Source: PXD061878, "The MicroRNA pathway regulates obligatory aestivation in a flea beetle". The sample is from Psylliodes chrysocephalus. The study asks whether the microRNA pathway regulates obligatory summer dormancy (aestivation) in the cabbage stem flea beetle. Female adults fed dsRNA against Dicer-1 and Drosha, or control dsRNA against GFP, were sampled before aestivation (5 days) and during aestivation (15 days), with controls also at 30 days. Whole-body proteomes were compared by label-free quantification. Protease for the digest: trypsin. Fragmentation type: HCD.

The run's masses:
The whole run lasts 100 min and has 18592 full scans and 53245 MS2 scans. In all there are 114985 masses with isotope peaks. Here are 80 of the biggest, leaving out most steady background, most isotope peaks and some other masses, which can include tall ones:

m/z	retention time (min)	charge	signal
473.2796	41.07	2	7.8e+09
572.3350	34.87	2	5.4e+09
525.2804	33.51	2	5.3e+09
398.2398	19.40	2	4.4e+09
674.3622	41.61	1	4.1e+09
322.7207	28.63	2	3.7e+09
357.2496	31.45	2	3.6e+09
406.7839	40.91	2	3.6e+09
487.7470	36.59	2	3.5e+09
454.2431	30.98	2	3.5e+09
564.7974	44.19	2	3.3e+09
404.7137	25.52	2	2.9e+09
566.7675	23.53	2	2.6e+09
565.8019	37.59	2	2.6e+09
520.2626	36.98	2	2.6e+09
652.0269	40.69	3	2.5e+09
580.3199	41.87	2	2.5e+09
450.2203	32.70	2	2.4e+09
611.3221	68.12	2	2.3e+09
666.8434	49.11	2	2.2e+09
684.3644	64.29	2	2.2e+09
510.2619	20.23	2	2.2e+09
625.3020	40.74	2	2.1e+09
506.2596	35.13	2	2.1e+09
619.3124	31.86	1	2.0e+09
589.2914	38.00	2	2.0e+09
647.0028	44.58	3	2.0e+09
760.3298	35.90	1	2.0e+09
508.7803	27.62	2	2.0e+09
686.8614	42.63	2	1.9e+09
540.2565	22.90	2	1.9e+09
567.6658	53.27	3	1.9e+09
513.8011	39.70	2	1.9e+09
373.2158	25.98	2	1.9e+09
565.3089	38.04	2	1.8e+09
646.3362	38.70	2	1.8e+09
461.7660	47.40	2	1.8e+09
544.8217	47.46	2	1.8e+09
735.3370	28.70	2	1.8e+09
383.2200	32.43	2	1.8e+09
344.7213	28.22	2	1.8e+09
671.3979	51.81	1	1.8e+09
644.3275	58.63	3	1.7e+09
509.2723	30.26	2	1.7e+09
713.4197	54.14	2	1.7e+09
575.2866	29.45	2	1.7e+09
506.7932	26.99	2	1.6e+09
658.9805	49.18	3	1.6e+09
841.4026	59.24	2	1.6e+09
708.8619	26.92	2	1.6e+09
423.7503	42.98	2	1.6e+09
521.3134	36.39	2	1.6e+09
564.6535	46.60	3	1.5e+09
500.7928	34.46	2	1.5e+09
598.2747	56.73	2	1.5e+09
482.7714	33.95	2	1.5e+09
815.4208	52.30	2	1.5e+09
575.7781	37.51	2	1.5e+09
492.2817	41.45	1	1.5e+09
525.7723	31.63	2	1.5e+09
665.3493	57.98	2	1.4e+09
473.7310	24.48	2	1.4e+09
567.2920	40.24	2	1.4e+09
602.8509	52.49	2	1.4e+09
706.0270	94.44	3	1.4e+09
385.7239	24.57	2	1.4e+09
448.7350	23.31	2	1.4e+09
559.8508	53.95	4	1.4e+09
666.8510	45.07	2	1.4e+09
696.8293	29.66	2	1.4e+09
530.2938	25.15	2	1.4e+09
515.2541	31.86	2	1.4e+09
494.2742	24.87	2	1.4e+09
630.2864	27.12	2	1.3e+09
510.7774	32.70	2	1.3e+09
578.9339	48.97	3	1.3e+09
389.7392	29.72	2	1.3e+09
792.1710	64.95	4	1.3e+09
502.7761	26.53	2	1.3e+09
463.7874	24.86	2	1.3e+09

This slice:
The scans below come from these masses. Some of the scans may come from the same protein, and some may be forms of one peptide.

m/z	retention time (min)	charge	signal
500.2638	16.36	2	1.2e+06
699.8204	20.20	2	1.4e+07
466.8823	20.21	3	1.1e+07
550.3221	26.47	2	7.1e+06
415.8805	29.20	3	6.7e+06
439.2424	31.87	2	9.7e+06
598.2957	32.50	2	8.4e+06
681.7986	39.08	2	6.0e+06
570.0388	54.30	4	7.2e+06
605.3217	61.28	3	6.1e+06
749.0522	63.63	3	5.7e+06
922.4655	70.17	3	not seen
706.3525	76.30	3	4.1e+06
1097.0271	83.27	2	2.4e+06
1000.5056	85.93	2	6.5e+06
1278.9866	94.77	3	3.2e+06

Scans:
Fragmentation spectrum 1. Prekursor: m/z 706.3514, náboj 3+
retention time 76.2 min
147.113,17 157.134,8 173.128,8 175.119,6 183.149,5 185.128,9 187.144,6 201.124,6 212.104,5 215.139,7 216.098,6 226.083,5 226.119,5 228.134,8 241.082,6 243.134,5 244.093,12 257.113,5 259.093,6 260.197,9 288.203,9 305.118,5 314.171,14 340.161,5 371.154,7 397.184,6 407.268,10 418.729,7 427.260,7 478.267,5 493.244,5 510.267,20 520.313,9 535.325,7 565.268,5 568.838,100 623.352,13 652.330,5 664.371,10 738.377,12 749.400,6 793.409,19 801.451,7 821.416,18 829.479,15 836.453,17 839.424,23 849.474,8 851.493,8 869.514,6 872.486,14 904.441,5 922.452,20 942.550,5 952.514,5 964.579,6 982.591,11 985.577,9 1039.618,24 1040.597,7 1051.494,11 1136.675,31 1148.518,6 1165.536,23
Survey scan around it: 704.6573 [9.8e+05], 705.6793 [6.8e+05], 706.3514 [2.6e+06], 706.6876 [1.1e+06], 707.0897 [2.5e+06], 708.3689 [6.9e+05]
Plausible peptides:
1. NPQGIIDTINEEEEQFLK, 0.99
Protein: Alanine--tRNA ligase (PSYICH_LOCUS14923, A0A9P0DFT0)
What each peak is:
| m/z | ion |
|---|---|
| 147.113 | y1 |
| 212.104 | b2 |
| 260.197 | y2 |
| 340.161 | b3 |
| 397.184 | b4 |
| 407.268 | y3 |
| 493.244 | b5-NH3 |
| 510.267 | b5 |
| 535.325 | y4 |
| 623.352 | b6 |
| 664.371 | y5 |
| 738.377 | b7 |
| 793.409 | y6 |
| 821.416 | b8-H2O |
| 839.424 | b8 |
| 904.441 | y7-H2O |
| 922.452 | y7 |
| 952.514 | b9 |
| 1051.494 | y8 |
| 1148.518 | y9-NH3 |
| 1165.536 | y9 |

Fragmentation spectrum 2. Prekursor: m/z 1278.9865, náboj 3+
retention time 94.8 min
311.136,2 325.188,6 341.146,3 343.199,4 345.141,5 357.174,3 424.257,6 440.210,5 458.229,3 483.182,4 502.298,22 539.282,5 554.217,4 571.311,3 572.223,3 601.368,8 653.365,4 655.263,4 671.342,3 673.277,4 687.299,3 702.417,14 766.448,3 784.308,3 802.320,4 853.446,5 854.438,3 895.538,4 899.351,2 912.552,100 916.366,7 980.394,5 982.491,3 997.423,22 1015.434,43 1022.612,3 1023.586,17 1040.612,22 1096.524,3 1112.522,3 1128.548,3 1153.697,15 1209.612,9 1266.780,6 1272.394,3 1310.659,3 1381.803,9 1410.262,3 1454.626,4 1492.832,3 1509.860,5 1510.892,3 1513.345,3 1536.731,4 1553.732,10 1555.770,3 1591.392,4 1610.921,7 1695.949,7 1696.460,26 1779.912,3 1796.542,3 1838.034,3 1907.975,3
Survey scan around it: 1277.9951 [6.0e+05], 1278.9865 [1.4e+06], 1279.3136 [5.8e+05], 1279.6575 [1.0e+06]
Plausible peptides:
1. EAQGDATENVPENVVSNIENLTQDLLQPLTVNQIK picked at isotope +1, 0.99
Protein: serine--tRNA ligase (PSYICH_LOCUS1604, A0A9P0CKZ0)
What each peak is:
| m/z | ion |
|---|---|
| 311.136 | b3-H2O |
| 341.146 | internal PEN |
| 343.199 | y6-NH3 2+ |
| 345.141 | internal TEN |
| 458.229 | internal ENLT |
| 483.182 | b5-H2O |
| 502.298 | y4 |
| 539.282 | internal PENVV |
| 554.217 | b6-H2O |
| 572.223 | b6 |
| 601.368 | y5 |
| 653.365 | internal PLTVNQ |
| 655.263 | b7-H2O |
| 673.277 | b7 |
| 702.417 | y6 |
| 784.308 | b8-H2O |
| 802.320 | b8 |
| 895.538 | y8-NH3 |
| 899.351 | b9-NH3 |
| 912.552 | y8 |
| 916.366 | b9 |
| 997.423 | b10-H2O |
| 1015.434 | b10 |
| 1022.612 | y9-H2O |
| 1023.586 | y9-NH3 |
| 1040.612 | y9 |
| 1153.697 | y10 |
| 1266.780 | y11 |
| 1381.803 | y12 |
| 1410.262 | y25 2+ |
| 1454.626 | b14 |
| 1492.832 | y13-NH3 |
| 1509.860 | y13 |
| 1553.732 | b15 |
| 1610.921 | y14 |
| 1838.034 | y16 |

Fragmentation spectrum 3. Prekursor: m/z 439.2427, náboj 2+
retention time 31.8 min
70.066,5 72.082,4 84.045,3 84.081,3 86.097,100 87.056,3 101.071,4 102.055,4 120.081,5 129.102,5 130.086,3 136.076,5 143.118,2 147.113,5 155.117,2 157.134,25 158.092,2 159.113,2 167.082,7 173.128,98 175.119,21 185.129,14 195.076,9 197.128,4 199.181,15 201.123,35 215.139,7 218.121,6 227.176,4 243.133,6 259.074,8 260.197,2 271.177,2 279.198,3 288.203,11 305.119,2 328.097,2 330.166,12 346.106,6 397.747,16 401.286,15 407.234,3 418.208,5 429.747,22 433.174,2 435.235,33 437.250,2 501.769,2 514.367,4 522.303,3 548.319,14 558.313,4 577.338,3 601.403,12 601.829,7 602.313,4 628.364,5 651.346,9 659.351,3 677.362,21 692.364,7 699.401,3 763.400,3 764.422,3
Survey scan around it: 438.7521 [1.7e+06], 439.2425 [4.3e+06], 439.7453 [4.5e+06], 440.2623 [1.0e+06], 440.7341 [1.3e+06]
Plausible peptides:
1. SLEIPYR, 0.80
2. anything else, 0.20
Protein: serine--tRNA ligase (PSYICH_LOCUS1604, A0A9P0CKZ0), if the peptide is right
What each peak is:
| m/z | ion |
|---|---|
| 70.066 | immonium P |
| 84.045 | immonium E-H2O |
| 86.097 | immonium L/I |
| 102.055 | immonium E |
| 136.076 | immonium Y |
| 158.092 | y1-NH3 |
| 173.128 | a2 |
| 175.119 | y1 |
| 201.123 | b2 |
| 215.139 | internal LE-CO |
| 243.133 | internal LE |
| 330.166 | b3 |
| 418.208 | y3-NH3 |
| 435.235 | y3 |
| 548.319 | y4 |
| 659.351 | y5-H2O |
| 677.362 | y5 |

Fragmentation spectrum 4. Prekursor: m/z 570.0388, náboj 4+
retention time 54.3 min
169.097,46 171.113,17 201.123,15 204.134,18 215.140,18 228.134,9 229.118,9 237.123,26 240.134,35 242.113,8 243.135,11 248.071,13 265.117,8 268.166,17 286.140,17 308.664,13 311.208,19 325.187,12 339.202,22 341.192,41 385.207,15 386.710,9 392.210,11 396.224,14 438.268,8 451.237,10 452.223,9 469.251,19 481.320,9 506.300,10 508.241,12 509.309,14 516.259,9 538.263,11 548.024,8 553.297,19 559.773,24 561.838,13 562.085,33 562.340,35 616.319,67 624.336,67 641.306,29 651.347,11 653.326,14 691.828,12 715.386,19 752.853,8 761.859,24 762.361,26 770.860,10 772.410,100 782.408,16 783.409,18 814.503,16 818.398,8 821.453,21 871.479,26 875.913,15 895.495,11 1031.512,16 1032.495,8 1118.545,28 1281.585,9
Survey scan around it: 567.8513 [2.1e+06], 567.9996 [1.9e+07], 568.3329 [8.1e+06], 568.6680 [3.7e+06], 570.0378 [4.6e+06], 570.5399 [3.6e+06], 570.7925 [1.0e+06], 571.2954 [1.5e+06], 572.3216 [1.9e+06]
Plausible peptides:
1. APAVGIDLGTTYSC[+57.0215]VGVFQHGK, 0.99
Protein: Heat shock 70 kDa protein cognate 4 (PSYICH_LOCUS11085, A0A9P0D3D0)
What each peak is:
| m/z | ion |
|---|---|
| 169.097 | b2 |
| 171.113 | internal AV |
| 201.123 | internal ID-CO |
| 204.134 | y2 |
| 228.134 | internal AVG |
| 229.118 | internal ID |
| 237.123 | internal TY-CO |
| 240.134 | b3 |
| 248.071 | internal SC[+57.0215] |
| 265.117 | internal TY |
| 268.166 | internal PAV |
| 286.140 | internal GID |
| 308.664 | y5 2+ |
| 311.208 | a4 |
| 325.187 | internal PAVG |
| 339.202 | b4 |
| 341.192 | y3 |
| 385.207 | internal VGID |
| 386.710 | y7 2+ |
| 396.224 | b5 |
| 438.268 | internal PAVGI |
| 452.223 | y4-NH3 |
| 469.251 | y4 |
| 509.309 | b6 |
| 516.259 | y9 2+ |
| 553.297 | internal PAVGID |
| 559.773 | y10 2+ |
| 616.319 | y5 |
| 624.336 | b7 |
| 641.306 | y11 2+ |
| 691.828 | y12 2+ |
| 715.386 | y6 |
| 761.859 | y14-H2O 2+ |
| 762.361 | y14-H2O 2+ isotope |
| 770.860 | y14 2+ |
| 772.410 | y7 |
| 818.398 | y15-H2O 2+ |
| 871.479 | y8 |
| 875.913 | y16-H2O 2+ |
| 895.495 | b10 |
| 1031.512 | y9 |
| 1118.545 | y10 |

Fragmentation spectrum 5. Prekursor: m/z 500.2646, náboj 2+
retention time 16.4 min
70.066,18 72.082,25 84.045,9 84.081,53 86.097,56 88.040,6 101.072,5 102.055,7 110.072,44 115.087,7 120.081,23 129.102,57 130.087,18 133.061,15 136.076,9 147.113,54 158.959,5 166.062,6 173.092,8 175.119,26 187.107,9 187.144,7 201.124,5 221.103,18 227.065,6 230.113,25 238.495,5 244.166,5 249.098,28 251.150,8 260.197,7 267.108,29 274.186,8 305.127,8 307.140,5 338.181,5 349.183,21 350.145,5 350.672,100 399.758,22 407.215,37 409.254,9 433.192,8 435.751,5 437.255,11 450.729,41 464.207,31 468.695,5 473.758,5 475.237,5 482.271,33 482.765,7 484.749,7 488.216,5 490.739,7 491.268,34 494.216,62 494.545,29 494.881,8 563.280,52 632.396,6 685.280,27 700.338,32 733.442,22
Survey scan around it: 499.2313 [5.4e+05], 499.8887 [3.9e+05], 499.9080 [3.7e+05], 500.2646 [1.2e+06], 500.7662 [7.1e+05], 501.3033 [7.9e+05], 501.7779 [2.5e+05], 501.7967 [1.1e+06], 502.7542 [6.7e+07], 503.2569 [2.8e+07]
Plausible peptides:
1. VSLHVDSSR, 0.98
Protein: Alanine--tRNA ligase (PSYICH_LOCUS14923, A0A9P0DFT0)
What each peak is:
| m/z | ion |
|---|---|
| 72.082 | immonium V |
| 86.097 | immonium L/I |
| 88.040 | immonium D |
| 110.072 | immonium H |
| 175.119 | y1 |
| 187.107 | b2 |
| 201.124 | internal SL |
| 251.150 | internal LH |
| 338.181 | internal SLH |
| 349.183 | y3 |
| 350.672 | y6 2+ |
| 407.215 | y7 2+ |
| 409.254 | a4 |
| 437.255 | b4 |
| 450.729 | y8 2+ |
| 464.207 | y4 |
| 563.280 | y5 |
| 700.338 | y6 |

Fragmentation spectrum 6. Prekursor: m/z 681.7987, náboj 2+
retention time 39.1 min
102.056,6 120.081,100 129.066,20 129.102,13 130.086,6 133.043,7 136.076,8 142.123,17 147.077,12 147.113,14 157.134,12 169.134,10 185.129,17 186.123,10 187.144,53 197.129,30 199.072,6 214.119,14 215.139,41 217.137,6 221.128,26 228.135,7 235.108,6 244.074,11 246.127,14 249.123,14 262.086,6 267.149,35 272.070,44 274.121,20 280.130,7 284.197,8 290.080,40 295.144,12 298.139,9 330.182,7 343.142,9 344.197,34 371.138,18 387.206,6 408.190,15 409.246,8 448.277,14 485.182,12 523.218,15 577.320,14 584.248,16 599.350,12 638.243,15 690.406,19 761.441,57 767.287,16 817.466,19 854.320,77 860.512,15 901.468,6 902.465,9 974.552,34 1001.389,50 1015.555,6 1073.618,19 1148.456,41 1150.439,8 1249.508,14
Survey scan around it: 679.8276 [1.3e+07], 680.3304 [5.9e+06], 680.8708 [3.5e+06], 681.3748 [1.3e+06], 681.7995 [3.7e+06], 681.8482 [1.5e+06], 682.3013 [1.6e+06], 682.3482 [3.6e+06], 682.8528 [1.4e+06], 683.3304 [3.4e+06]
Plausible peptides:
1. ITFFSEDDC[+57.0215]TK, 0.99
Protein: BPTI/Kunitz inhibitor domain-containing protein (PSYICH_LOCUS5686, A0A9P0GCV4)
What each peak is:
| m/z | ion |
|---|---|
| 102.056 | immonium E |
| 120.081 | immonium F |
| 129.102 | y1-H2O |
| 130.086 | y1-NH3 |
| 133.043 | immonium C(cam) |
| 147.113 | y1 |
| 187.144 | a2 |
| 197.129 | b2-H2O |
| 215.139 | b2 |
| 221.128 | internal TF-CO |
| 235.108 | internal FS |
| 244.074 | internal C[+57.0215]T-H2O |
| 249.123 | internal TF |
| 262.086 | internal C[+57.0215]T |
| 267.149 | internal FF-CO |
| 295.144 | internal FF |
| 344.197 | b3-H2O |
| 408.190 | y3 |
| 523.218 | y4 |
| 638.243 | y5 |
| 767.287 | y6 |
| 854.320 | y7 |
| 1001.389 | y8 |
| 1148.456 | y9 |
| 1249.508 | y10 |

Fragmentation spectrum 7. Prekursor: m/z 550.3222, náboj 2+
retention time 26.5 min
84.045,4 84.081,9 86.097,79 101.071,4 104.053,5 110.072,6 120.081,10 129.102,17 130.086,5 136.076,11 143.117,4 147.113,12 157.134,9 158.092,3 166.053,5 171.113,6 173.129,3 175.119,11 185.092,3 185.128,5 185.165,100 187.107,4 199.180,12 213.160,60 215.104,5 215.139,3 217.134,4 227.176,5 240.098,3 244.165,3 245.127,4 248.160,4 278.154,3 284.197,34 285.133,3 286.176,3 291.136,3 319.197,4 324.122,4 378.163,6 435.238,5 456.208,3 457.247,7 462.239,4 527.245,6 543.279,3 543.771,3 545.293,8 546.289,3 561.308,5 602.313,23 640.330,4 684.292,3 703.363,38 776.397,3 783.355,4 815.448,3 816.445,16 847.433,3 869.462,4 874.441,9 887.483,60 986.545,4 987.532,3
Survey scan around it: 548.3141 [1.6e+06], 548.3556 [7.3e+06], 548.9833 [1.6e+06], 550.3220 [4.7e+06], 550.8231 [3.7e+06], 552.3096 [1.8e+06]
Plausible peptides:
1. IVALTGPEATK, 0.99
Protein: Alanine--tRNA ligase (PSYICH_LOCUS14923, A0A9P0DFT0)
What each peak is:
| m/z | ion |
|---|---|
| 84.045 | immonium E-H2O |
| 84.081 | immonium K-NH3 |
| 86.097 | immonium L/I |
| 129.102 | y1-H2O |
| 130.086 | y1-NH3 |
| 143.117 | internal VA-CO |
| 147.113 | y1 |
| 157.134 | internal AL-CO |
| 171.113 | internal VA |
| 185.128 | internal AL |
| 185.165 | a2 |
| 213.160 | b2 |
| 215.139 | internal LT |
| 248.160 | y2 |
| 284.197 | b3 |
| 286.176 | internal ALT |
| 319.197 | y3 |
| 435.238 | y9-H2O 2+ |
| 545.293 | y5 |
| 602.313 | y6 |
| 703.363 | y7 |
| 816.445 | y8 |
| 887.483 | y9 |
| 986.545 | y10 |

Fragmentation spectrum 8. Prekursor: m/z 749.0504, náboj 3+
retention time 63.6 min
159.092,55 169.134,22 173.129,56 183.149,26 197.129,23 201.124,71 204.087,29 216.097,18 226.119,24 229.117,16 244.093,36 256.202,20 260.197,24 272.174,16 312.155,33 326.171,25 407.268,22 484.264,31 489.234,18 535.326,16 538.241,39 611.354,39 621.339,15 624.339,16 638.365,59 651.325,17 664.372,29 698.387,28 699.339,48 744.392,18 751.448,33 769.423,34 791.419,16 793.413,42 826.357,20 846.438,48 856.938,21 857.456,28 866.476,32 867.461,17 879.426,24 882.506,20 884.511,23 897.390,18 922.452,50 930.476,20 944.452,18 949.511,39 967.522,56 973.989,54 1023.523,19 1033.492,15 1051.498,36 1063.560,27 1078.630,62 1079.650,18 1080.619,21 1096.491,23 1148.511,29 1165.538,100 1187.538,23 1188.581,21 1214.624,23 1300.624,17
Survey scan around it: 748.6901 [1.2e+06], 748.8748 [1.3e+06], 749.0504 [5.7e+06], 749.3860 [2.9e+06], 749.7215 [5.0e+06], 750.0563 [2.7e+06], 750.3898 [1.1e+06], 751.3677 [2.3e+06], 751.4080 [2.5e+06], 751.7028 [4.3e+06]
Against scan 1, the neutral mass is about 128.10 Da heavier. The peaks in common include scan 1's y2, y3, y4, y5, y6, y7, y8 and y9. Moved by the same mass: that scan's b5 to 638.365 (b6 here), b6 to 751.448 (b7 here), b7 to 866.476 (b8 here), b8 to 967.522 (b9 here), b9 to 1080.619 (b10 here).
Plausible peptides:
1. KNPQGIIDTINEEEEQFLK, 0.99
Protein: Alanine--tRNA ligase (PSYICH_LOCUS14923, A0A9P0DFT0)
What each peak is:
| m/z | ion |
|---|---|
| 226.119 | b2-NH3 |
| 260.197 | y2 |
| 407.268 | y3 |
| 484.264 | b9 2+ |
| 535.326 | y4 |
| 621.339 | b6-NH3 |
| 624.339 | internal PQGIID |
| 638.365 | b6 |
| 664.372 | y5 |
| 751.448 | b7 |
| 793.413 | y6 |
| 866.476 | b8 |
| 922.452 | y7 |
| 949.511 | b9-H2O |
| 967.522 | b9 |
| 1033.492 | y8-H2O |
| 1051.498 | y8 |
| 1080.619 | b10 |
| 1148.511 | y9-NH3 |
| 1165.538 | y9 |

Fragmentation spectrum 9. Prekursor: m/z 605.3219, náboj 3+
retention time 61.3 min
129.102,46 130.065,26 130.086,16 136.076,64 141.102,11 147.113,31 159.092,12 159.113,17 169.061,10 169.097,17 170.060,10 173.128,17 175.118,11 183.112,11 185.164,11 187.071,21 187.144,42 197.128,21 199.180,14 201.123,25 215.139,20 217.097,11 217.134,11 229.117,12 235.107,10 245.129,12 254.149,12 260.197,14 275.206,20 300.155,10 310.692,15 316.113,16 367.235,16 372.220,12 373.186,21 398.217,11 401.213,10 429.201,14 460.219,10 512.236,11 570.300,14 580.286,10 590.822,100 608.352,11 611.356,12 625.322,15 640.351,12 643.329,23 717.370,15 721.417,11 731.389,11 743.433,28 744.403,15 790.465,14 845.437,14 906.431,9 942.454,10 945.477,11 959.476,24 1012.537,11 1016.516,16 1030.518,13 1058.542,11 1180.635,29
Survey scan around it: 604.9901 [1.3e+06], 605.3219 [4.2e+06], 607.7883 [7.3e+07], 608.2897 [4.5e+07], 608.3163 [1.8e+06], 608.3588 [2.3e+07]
Plausible peptides:
1. TLIDEAIVNNDNELIK, 0.99
Protein: serine--tRNA ligase (PSYICH_LOCUS1604, A0A9P0CKZ0)
What each peak is:
| m/z | ion |
|---|---|
| 129.102 | y1-H2O |
| 130.086 | y1-NH3 |
| 147.113 | y1 |
| 187.144 | y3 2+ |
| 197.128 | b2-H2O |
| 215.139 | b2 |
| 260.197 | y2 |
| 316.113 | internal DEA |
| 429.201 | internal IDEA |
| 625.322 | b6-H2O |
| 643.329 | b6 |
| 731.389 | y6 |
| 845.437 | y7 |
| 942.454 | y8-NH3 |
| 959.476 | y8 |
| 1058.542 | y9 |

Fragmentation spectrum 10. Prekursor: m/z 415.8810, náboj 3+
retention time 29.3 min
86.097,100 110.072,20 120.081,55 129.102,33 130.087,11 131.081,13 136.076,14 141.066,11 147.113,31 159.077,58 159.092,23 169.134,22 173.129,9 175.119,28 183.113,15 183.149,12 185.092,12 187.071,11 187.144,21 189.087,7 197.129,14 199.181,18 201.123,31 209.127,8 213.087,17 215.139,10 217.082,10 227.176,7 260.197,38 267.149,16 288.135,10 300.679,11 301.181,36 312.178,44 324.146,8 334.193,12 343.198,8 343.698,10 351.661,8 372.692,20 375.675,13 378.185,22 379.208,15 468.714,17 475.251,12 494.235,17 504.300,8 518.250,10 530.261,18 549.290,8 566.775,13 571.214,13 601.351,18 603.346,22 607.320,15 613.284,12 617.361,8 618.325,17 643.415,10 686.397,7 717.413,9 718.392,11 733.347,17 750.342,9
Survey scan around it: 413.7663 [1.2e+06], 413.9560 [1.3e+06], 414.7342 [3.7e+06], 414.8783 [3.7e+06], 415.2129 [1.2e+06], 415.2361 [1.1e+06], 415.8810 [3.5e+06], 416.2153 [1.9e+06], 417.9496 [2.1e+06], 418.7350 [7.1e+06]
Plausible peptides:
1. IPVWHWDHR, 0.99
Protein: BPTI/Kunitz inhibitor domain-containing protein (PSYICH_LOCUS5686, A0A9P0GCV4)
What each peak is:
| m/z | ion |
|---|---|
| 86.097 | immonium L/I |
| 110.072 | immonium H |
| 159.092 | immonium W |
| 175.119 | y1 |
| 183.149 | a2 |
| 312.178 | y2 |
| 375.675 | y5 2+ |
| 378.185 | y8 3+ |
| 468.714 | y6 2+ |
| 518.250 | y7 2+ |
| 566.775 | y8 2+ |
| 613.284 | y4 |
| 750.342 | y5 |

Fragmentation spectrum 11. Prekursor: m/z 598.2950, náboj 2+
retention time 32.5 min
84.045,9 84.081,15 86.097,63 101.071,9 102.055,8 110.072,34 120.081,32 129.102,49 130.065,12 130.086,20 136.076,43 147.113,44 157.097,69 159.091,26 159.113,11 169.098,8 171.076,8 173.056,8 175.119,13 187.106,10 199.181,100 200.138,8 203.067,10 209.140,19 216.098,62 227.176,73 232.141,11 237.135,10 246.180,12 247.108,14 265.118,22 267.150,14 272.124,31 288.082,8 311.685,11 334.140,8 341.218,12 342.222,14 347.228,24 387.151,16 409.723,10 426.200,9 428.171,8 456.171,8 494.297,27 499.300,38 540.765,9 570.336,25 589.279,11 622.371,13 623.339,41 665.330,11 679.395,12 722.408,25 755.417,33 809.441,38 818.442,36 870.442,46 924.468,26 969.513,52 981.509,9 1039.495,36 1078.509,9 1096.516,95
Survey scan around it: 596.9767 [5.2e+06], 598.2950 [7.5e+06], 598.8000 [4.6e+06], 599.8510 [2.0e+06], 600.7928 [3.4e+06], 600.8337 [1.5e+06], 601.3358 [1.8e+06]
Plausible peptides:
1. VGDDSVEFTVK, 0.99
Protein: Alanine--tRNA ligase (PSYICH_LOCUS14923, A0A9P0DFT0)
What each peak is:
| m/z | ion |
|---|---|
| 84.045 | immonium E-H2O |
| 84.081 | immonium K-NH3 |
| 102.055 | immonium E |
| 120.081 | immonium F |
| 129.102 | a2 |
| 130.086 | y1-NH3 |
| 147.113 | y1 |
| 157.097 | b2 |
| 246.180 | y2 |
| 272.124 | b3 |
| 288.082 | internal GDD |
| 347.228 | y3 |
| 387.151 | b4 |
| 456.171 | b5-H2O |
| 494.297 | y4 |
| 623.339 | y5 |
| 722.408 | y6 |
| 809.441 | y7 |
| 924.468 | y8 |
| 1039.495 | y9 |
| 1078.509 | y10-H2O |
| 1096.516 | y10 |
Looks chimeric with: LIVDGQAPAVGR [z=2] - y1 175.119, b2 227.176, y2 232.141, y5 499.300, y6 570.336, y8 755.417, y9 870.442, y10 969.513

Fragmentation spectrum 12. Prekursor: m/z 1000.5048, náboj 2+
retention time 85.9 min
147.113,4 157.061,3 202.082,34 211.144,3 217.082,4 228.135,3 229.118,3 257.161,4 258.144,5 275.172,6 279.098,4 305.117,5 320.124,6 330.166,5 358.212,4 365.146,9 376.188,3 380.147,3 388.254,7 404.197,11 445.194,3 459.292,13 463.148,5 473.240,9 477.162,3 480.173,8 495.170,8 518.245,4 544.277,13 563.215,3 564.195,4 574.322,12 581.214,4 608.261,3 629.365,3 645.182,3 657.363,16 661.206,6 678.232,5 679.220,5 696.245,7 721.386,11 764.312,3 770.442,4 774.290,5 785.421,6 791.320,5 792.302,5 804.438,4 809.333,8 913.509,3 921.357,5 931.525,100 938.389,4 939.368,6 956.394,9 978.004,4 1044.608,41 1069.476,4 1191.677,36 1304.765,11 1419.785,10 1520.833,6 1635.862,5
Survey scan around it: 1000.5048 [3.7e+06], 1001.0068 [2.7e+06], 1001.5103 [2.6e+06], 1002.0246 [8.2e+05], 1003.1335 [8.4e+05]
Plausible peptides:
1. SNYDTDLFLPLFDAIQK, 0.99
Protein: Alanine--tRNA ligase (PSYICH_LOCUS14923, A0A9P0DFT0)
What each peak is:
| m/z | ion |
|---|---|
| 147.113 | y1 |
| 202.082 | b2 |
| 211.144 | internal LP |
| 217.082 | internal DT |
| 229.118 | internal DL |
| 257.161 | y2-H2O |
| 258.144 | y2-NH3 |
| 275.172 | y2 |
| 279.098 | internal YD |
| 330.166 | internal TDL |
| 358.212 | internal FLP |
| 365.146 | b3 |
| 376.188 | internal DLF |
| 380.147 | internal YDT |
| 388.254 | y3 |
| 445.194 | internal DTDL |
| 459.292 | y4 |
| 463.148 | b4-NH3 |
| 473.240 | internal PLFD |
| 480.173 | b4 |
| 495.170 | internal YDTD |
| 544.277 | internal PLFDA |
| 563.215 | b5-H2O |
| 564.195 | b5-NH3 |
| 574.322 | y5 |
| 581.214 | b5 |
| 657.363 | internal PLFDAI |
| 678.232 | b6-H2O |
| 679.220 | b6-NH3 |
| 696.245 | b6 |
| 721.386 | y6 |
| 791.320 | b7-H2O |
| 792.302 | b7-NH3 |
| 809.333 | b7 |
| 913.509 | y8-H2O |
| 931.525 | y8 |
| 938.389 | b8-H2O |
| 939.368 | b8-NH3 |
| 956.394 | b8 |
| 1044.608 | y9 |
| 1069.476 | b9 |
| 1191.677 | y10 |
| 1304.765 | y11 |
| 1419.785 | y12 |
| 1520.833 | y13 |
| 1635.862 | y14 |

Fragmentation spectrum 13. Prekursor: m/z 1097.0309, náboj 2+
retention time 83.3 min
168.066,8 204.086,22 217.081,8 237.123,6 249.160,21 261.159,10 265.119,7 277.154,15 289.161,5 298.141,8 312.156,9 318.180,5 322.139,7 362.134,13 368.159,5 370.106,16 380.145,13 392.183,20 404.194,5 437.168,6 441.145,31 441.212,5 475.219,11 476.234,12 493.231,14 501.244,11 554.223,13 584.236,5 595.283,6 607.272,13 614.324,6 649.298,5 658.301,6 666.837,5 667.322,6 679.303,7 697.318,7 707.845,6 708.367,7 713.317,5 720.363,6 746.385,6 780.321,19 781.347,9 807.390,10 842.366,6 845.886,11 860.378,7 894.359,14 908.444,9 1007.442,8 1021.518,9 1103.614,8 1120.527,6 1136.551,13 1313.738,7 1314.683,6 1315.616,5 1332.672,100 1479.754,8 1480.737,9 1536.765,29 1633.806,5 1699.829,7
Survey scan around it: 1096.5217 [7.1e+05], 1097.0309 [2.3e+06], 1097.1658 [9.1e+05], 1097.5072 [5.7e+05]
Plausible peptides:
1. LYDTYGFPVDLTSLMAEEK picked at isotope +1, 0.99
Protein: Alanine--tRNA ligase (PSYICH_LOCUS14923, A0A9P0DFT0)
What each peak is:
| m/z | ion |
|---|---|
| 217.081 | internal DT |
| 237.123 | internal TY-CO |
| 249.160 | a2 |
| 265.119 | internal TY |
| 277.154 | b2 |
| 312.156 | internal PVD |
| 322.139 | internal TYG |
| 362.134 | internal YDT-H2O |
| 368.159 | internal YGF |
| 380.145 | internal YDT |
| 392.183 | b3 |
| 437.168 | internal DTYG |
| 475.219 | b4-H2O |
| 476.234 | y4 |
| 493.231 | b4 |
| 607.272 | y5 |
| 666.837 | y12 2+ |
| 713.317 | b6 |
| 720.363 | y6 |
| 807.390 | y7 |
| 842.366 | b7-H2O |
| 860.378 | b7 |
| 908.444 | y8 |
| 1021.518 | y9 |
| 1136.551 | y10 |
| 1314.683 | y12-H2O |
| 1332.672 | y12 |
| 1479.754 | y13 |
| 1536.765 | y14 |
| 1699.829 | y15 |

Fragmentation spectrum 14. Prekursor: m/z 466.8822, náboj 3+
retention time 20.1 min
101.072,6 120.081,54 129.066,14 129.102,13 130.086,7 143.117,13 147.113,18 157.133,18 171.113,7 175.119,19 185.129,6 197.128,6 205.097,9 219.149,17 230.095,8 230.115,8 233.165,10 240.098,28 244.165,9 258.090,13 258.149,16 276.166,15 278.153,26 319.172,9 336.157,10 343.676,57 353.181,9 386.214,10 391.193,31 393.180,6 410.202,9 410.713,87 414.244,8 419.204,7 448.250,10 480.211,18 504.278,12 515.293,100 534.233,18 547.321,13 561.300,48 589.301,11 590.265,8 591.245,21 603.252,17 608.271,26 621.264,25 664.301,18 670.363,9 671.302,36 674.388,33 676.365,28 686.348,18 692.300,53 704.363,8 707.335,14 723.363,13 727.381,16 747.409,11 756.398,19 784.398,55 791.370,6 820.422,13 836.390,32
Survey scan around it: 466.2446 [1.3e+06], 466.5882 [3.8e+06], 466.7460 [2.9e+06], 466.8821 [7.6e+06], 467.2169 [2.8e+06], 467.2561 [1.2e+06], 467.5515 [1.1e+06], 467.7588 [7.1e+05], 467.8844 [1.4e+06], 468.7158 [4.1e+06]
Plausible peptides:
1. RFDDSAVQSDMK, 0.99
Protein: Heat shock 70 kDa protein cognate 4 (PSYICH_LOCUS11085, A0A9P0D3D0)
What each peak is:
| m/z | ion |
|---|---|
| 101.072 | immonium Q |
| 120.081 | immonium F |
| 129.102 | y1-H2O |
| 130.086 | y1-NH3 |
| 147.113 | y1 |
| 278.153 | y2 |
| 393.180 | y3 |
| 419.204 | b3 |
| 480.211 | y4 |
| 534.233 | b4 |
| 590.265 | y5-H2O |
| 591.245 | y5-NH3 |
| 603.252 | b5-H2O |
| 608.271 | y5 |
| 621.264 | b5 |
| 664.301 | a6 |
| 692.300 | b6 |
| 707.335 | y6 |
| 791.370 | b7 |

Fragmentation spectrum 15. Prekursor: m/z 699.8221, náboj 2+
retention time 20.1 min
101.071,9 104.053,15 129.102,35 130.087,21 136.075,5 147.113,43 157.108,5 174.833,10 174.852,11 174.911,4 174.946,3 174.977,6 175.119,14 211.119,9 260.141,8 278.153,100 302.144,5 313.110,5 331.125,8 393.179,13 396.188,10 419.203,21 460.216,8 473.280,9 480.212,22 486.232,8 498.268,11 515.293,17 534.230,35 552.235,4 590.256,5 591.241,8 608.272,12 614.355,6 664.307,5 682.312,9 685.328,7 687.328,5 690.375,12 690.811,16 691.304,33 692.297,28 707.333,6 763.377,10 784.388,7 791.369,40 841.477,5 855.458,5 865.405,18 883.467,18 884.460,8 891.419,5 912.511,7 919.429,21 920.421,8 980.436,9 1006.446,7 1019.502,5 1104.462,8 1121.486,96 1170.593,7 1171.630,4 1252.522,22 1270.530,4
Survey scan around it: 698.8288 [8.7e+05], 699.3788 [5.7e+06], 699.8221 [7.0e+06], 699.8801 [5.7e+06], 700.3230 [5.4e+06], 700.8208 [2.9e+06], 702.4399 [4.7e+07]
Same neutral mass as scan 14, at another charge and at about the same time. Shared peaks include that scan's b6, b7, y1, y2, y3, y4, y5 and y6.
Plausible peptides:
1. RFDDSAVQSDMK, 0.99
Protein: Heat shock 70 kDa protein cognate 4 (PSYICH_LOCUS11085, A0A9P0D3D0)
What each peak is:
| m/z | ion |
|---|---|
| 101.071 | immonium Q |
| 104.053 | immonium M |
| 129.102 | y1-H2O |
| 130.087 | y1-NH3 |
| 147.113 | y1 |
| 260.141 | y2-H2O |
| 278.153 | y2 |
| 331.125 | internal QSD |
| 393.179 | y3 |
| 396.188 | b7 2+ |
| 419.203 | b3 |
| 460.216 | b8 2+ |
| 480.212 | y4 |
| 534.230 | b4 |
| 552.235 | b10-H2O 2+ |
| 590.256 | y5-H2O |
| 591.241 | y5-NH3 |
| 608.272 | y5 |
| 664.307 | a6 |
| 690.811 | precursor-H2O 2+ |
| 691.304 | precursor-NH3 2+ |
| 692.297 | b6 |
| 707.333 | y6 |
| 763.377 | a7 |
| 791.369 | b7 |
| 865.405 | y8 |
| 919.429 | b8 |
| 980.436 | y9 |
| 1006.446 | b9 |
| 1104.462 | b10-NH3 |
| 1121.486 | b10 |
| 1252.522 | b11 |

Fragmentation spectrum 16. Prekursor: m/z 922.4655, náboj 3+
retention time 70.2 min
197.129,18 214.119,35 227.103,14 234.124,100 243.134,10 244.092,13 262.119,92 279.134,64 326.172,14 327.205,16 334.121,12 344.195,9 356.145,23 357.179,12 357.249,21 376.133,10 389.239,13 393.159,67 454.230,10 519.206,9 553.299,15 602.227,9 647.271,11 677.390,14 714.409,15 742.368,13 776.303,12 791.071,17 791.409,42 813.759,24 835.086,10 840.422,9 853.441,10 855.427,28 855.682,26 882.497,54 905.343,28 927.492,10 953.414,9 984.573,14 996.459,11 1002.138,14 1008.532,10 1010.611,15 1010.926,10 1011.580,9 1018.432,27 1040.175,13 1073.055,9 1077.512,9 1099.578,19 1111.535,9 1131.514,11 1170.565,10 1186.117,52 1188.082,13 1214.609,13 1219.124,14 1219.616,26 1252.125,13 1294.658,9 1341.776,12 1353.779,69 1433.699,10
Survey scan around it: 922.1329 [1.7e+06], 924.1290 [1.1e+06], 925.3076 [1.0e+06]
Plausible peptides:
1. NFMPEEYQEEIPFVKPAPIDLEK picked at isotope +2, 0.90
Protein: serine--tRNA ligase (PSYICH_LOCUS1604, A0A9P0CKZ0)
What each peak is:
| m/z | ion |
|---|---|
| 234.124 | a2 |
| 262.119 | b2 |
| 326.172 | internal PID |
| 344.195 | internal PFV |
| 356.145 | internal PEE |
| 376.133 | b3-NH3 |
| 389.239 | y3 |
| 393.159 | b3 |
| 519.206 | internal PEEY |
| 602.227 | b5-NH3 |
| 647.271 | internal PEEYQ |
| 677.390 | y12 2+ |
| 714.409 | y6 |
| 791.071 | y20 3+ |
| 791.409 | y20 3+ isotope |
| 882.497 | y8 |
| 1008.532 | y17 2+ |
| 1073.055 | y18 2+ |
| 1186.117 | y20 2+ |
| 1188.082 | b20 2+ |
| 1353.779 | y12 |

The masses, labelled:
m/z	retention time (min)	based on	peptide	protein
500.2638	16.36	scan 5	VSLHVDSSR	Alanine--tRNA ligase (A0A9P0DFT0)
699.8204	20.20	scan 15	RFDDSAVQSDMK	Heat shock 70 kDa protein cognate 4 (A0A9P0D3D0)
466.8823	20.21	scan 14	RFDDSAVQSDMK	Heat shock 70 kDa protein cognate 4 (A0A9P0D3D0)
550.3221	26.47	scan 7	IVALTGPEATK	Alanine--tRNA ligase (A0A9P0DFT0)
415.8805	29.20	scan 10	IPVWHWDHR	BPTI/Kunitz inhibitor domain-containing protein (A0A9P0GCV4)
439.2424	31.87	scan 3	SLEIPYR (uncertain)	serine--tRNA ligase (A0A9P0CKZ0), if the peptide is right
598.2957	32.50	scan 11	VGDDSVEFTVK	Alanine--tRNA ligase (A0A9P0DFT0)
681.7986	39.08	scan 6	ITFFSEDDC[+57.0215]TK	BPTI/Kunitz inhibitor domain-containing protein (A0A9P0GCV4)
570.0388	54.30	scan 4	APAVGIDLGTTYSC[+57.0215]VGVFQHGK	Heat shock 70 kDa protein cognate 4 (A0A9P0D3D0)
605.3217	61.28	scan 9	TLIDEAIVNNDNELIK	serine--tRNA ligase (A0A9P0CKZ0)
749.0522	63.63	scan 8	KNPQGIIDTINEEEEQFLK	Alanine--tRNA ligase (A0A9P0DFT0)
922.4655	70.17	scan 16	NFMPEEYQEEIPFVKPAPIDLEK picked at isotope +2	serine--tRNA ligase (A0A9P0CKZ0)
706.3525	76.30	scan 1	NPQGIIDTINEEEEQFLK	Alanine--tRNA ligase (A0A9P0DFT0)
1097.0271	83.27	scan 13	LYDTYGFPVDLTSLMAEEK picked at isotope +1	Alanine--tRNA ligase (A0A9P0DFT0)
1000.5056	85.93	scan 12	SNYDTDLFLPLFDAIQK	Alanine--tRNA ligase (A0A9P0DFT0)
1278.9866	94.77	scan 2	EAQGDATENVPENVVSNIENLTQDLLQPLTVNQIK picked at isotope +1	serine--tRNA ligase (A0A9P0CKZ0)

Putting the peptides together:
- Scans 1, 5, 7, 8, 11, 12 and 13: 7 peptides of Alanine--tRNA ligase (PSYICH_LOCUS14923, A0A9P0DFT0). These scans cover residues 256-272, 366-384, 415-433, 554-564, 589-597 and 753-763 of its 967 residues.
- Scans 2, 9 and 16: 3 peptides of serine--tRNA ligase (PSYICH_LOCUS1604, A0A9P0CKZ0). These scans cover residues 72-106, 110-125 and 459-481 of its 500 residues. Scan 3 may belong here too.
- Scans 4, 14 and 15: 2 peptides of Heat shock 70 kDa protein cognate 4 (PSYICH_LOCUS11085, A0A9P0D3D0). These scans cover residues 5-26 and 78-89 of its 650 residues.
- Scans 6 and 10: 2 peptides of BPTI/Kunitz inhibitor domain-containing protein (PSYICH_LOCUS5686, A0A9P0GCV4). These scans cover residues 22-32 and 45-53 of its 101 residues.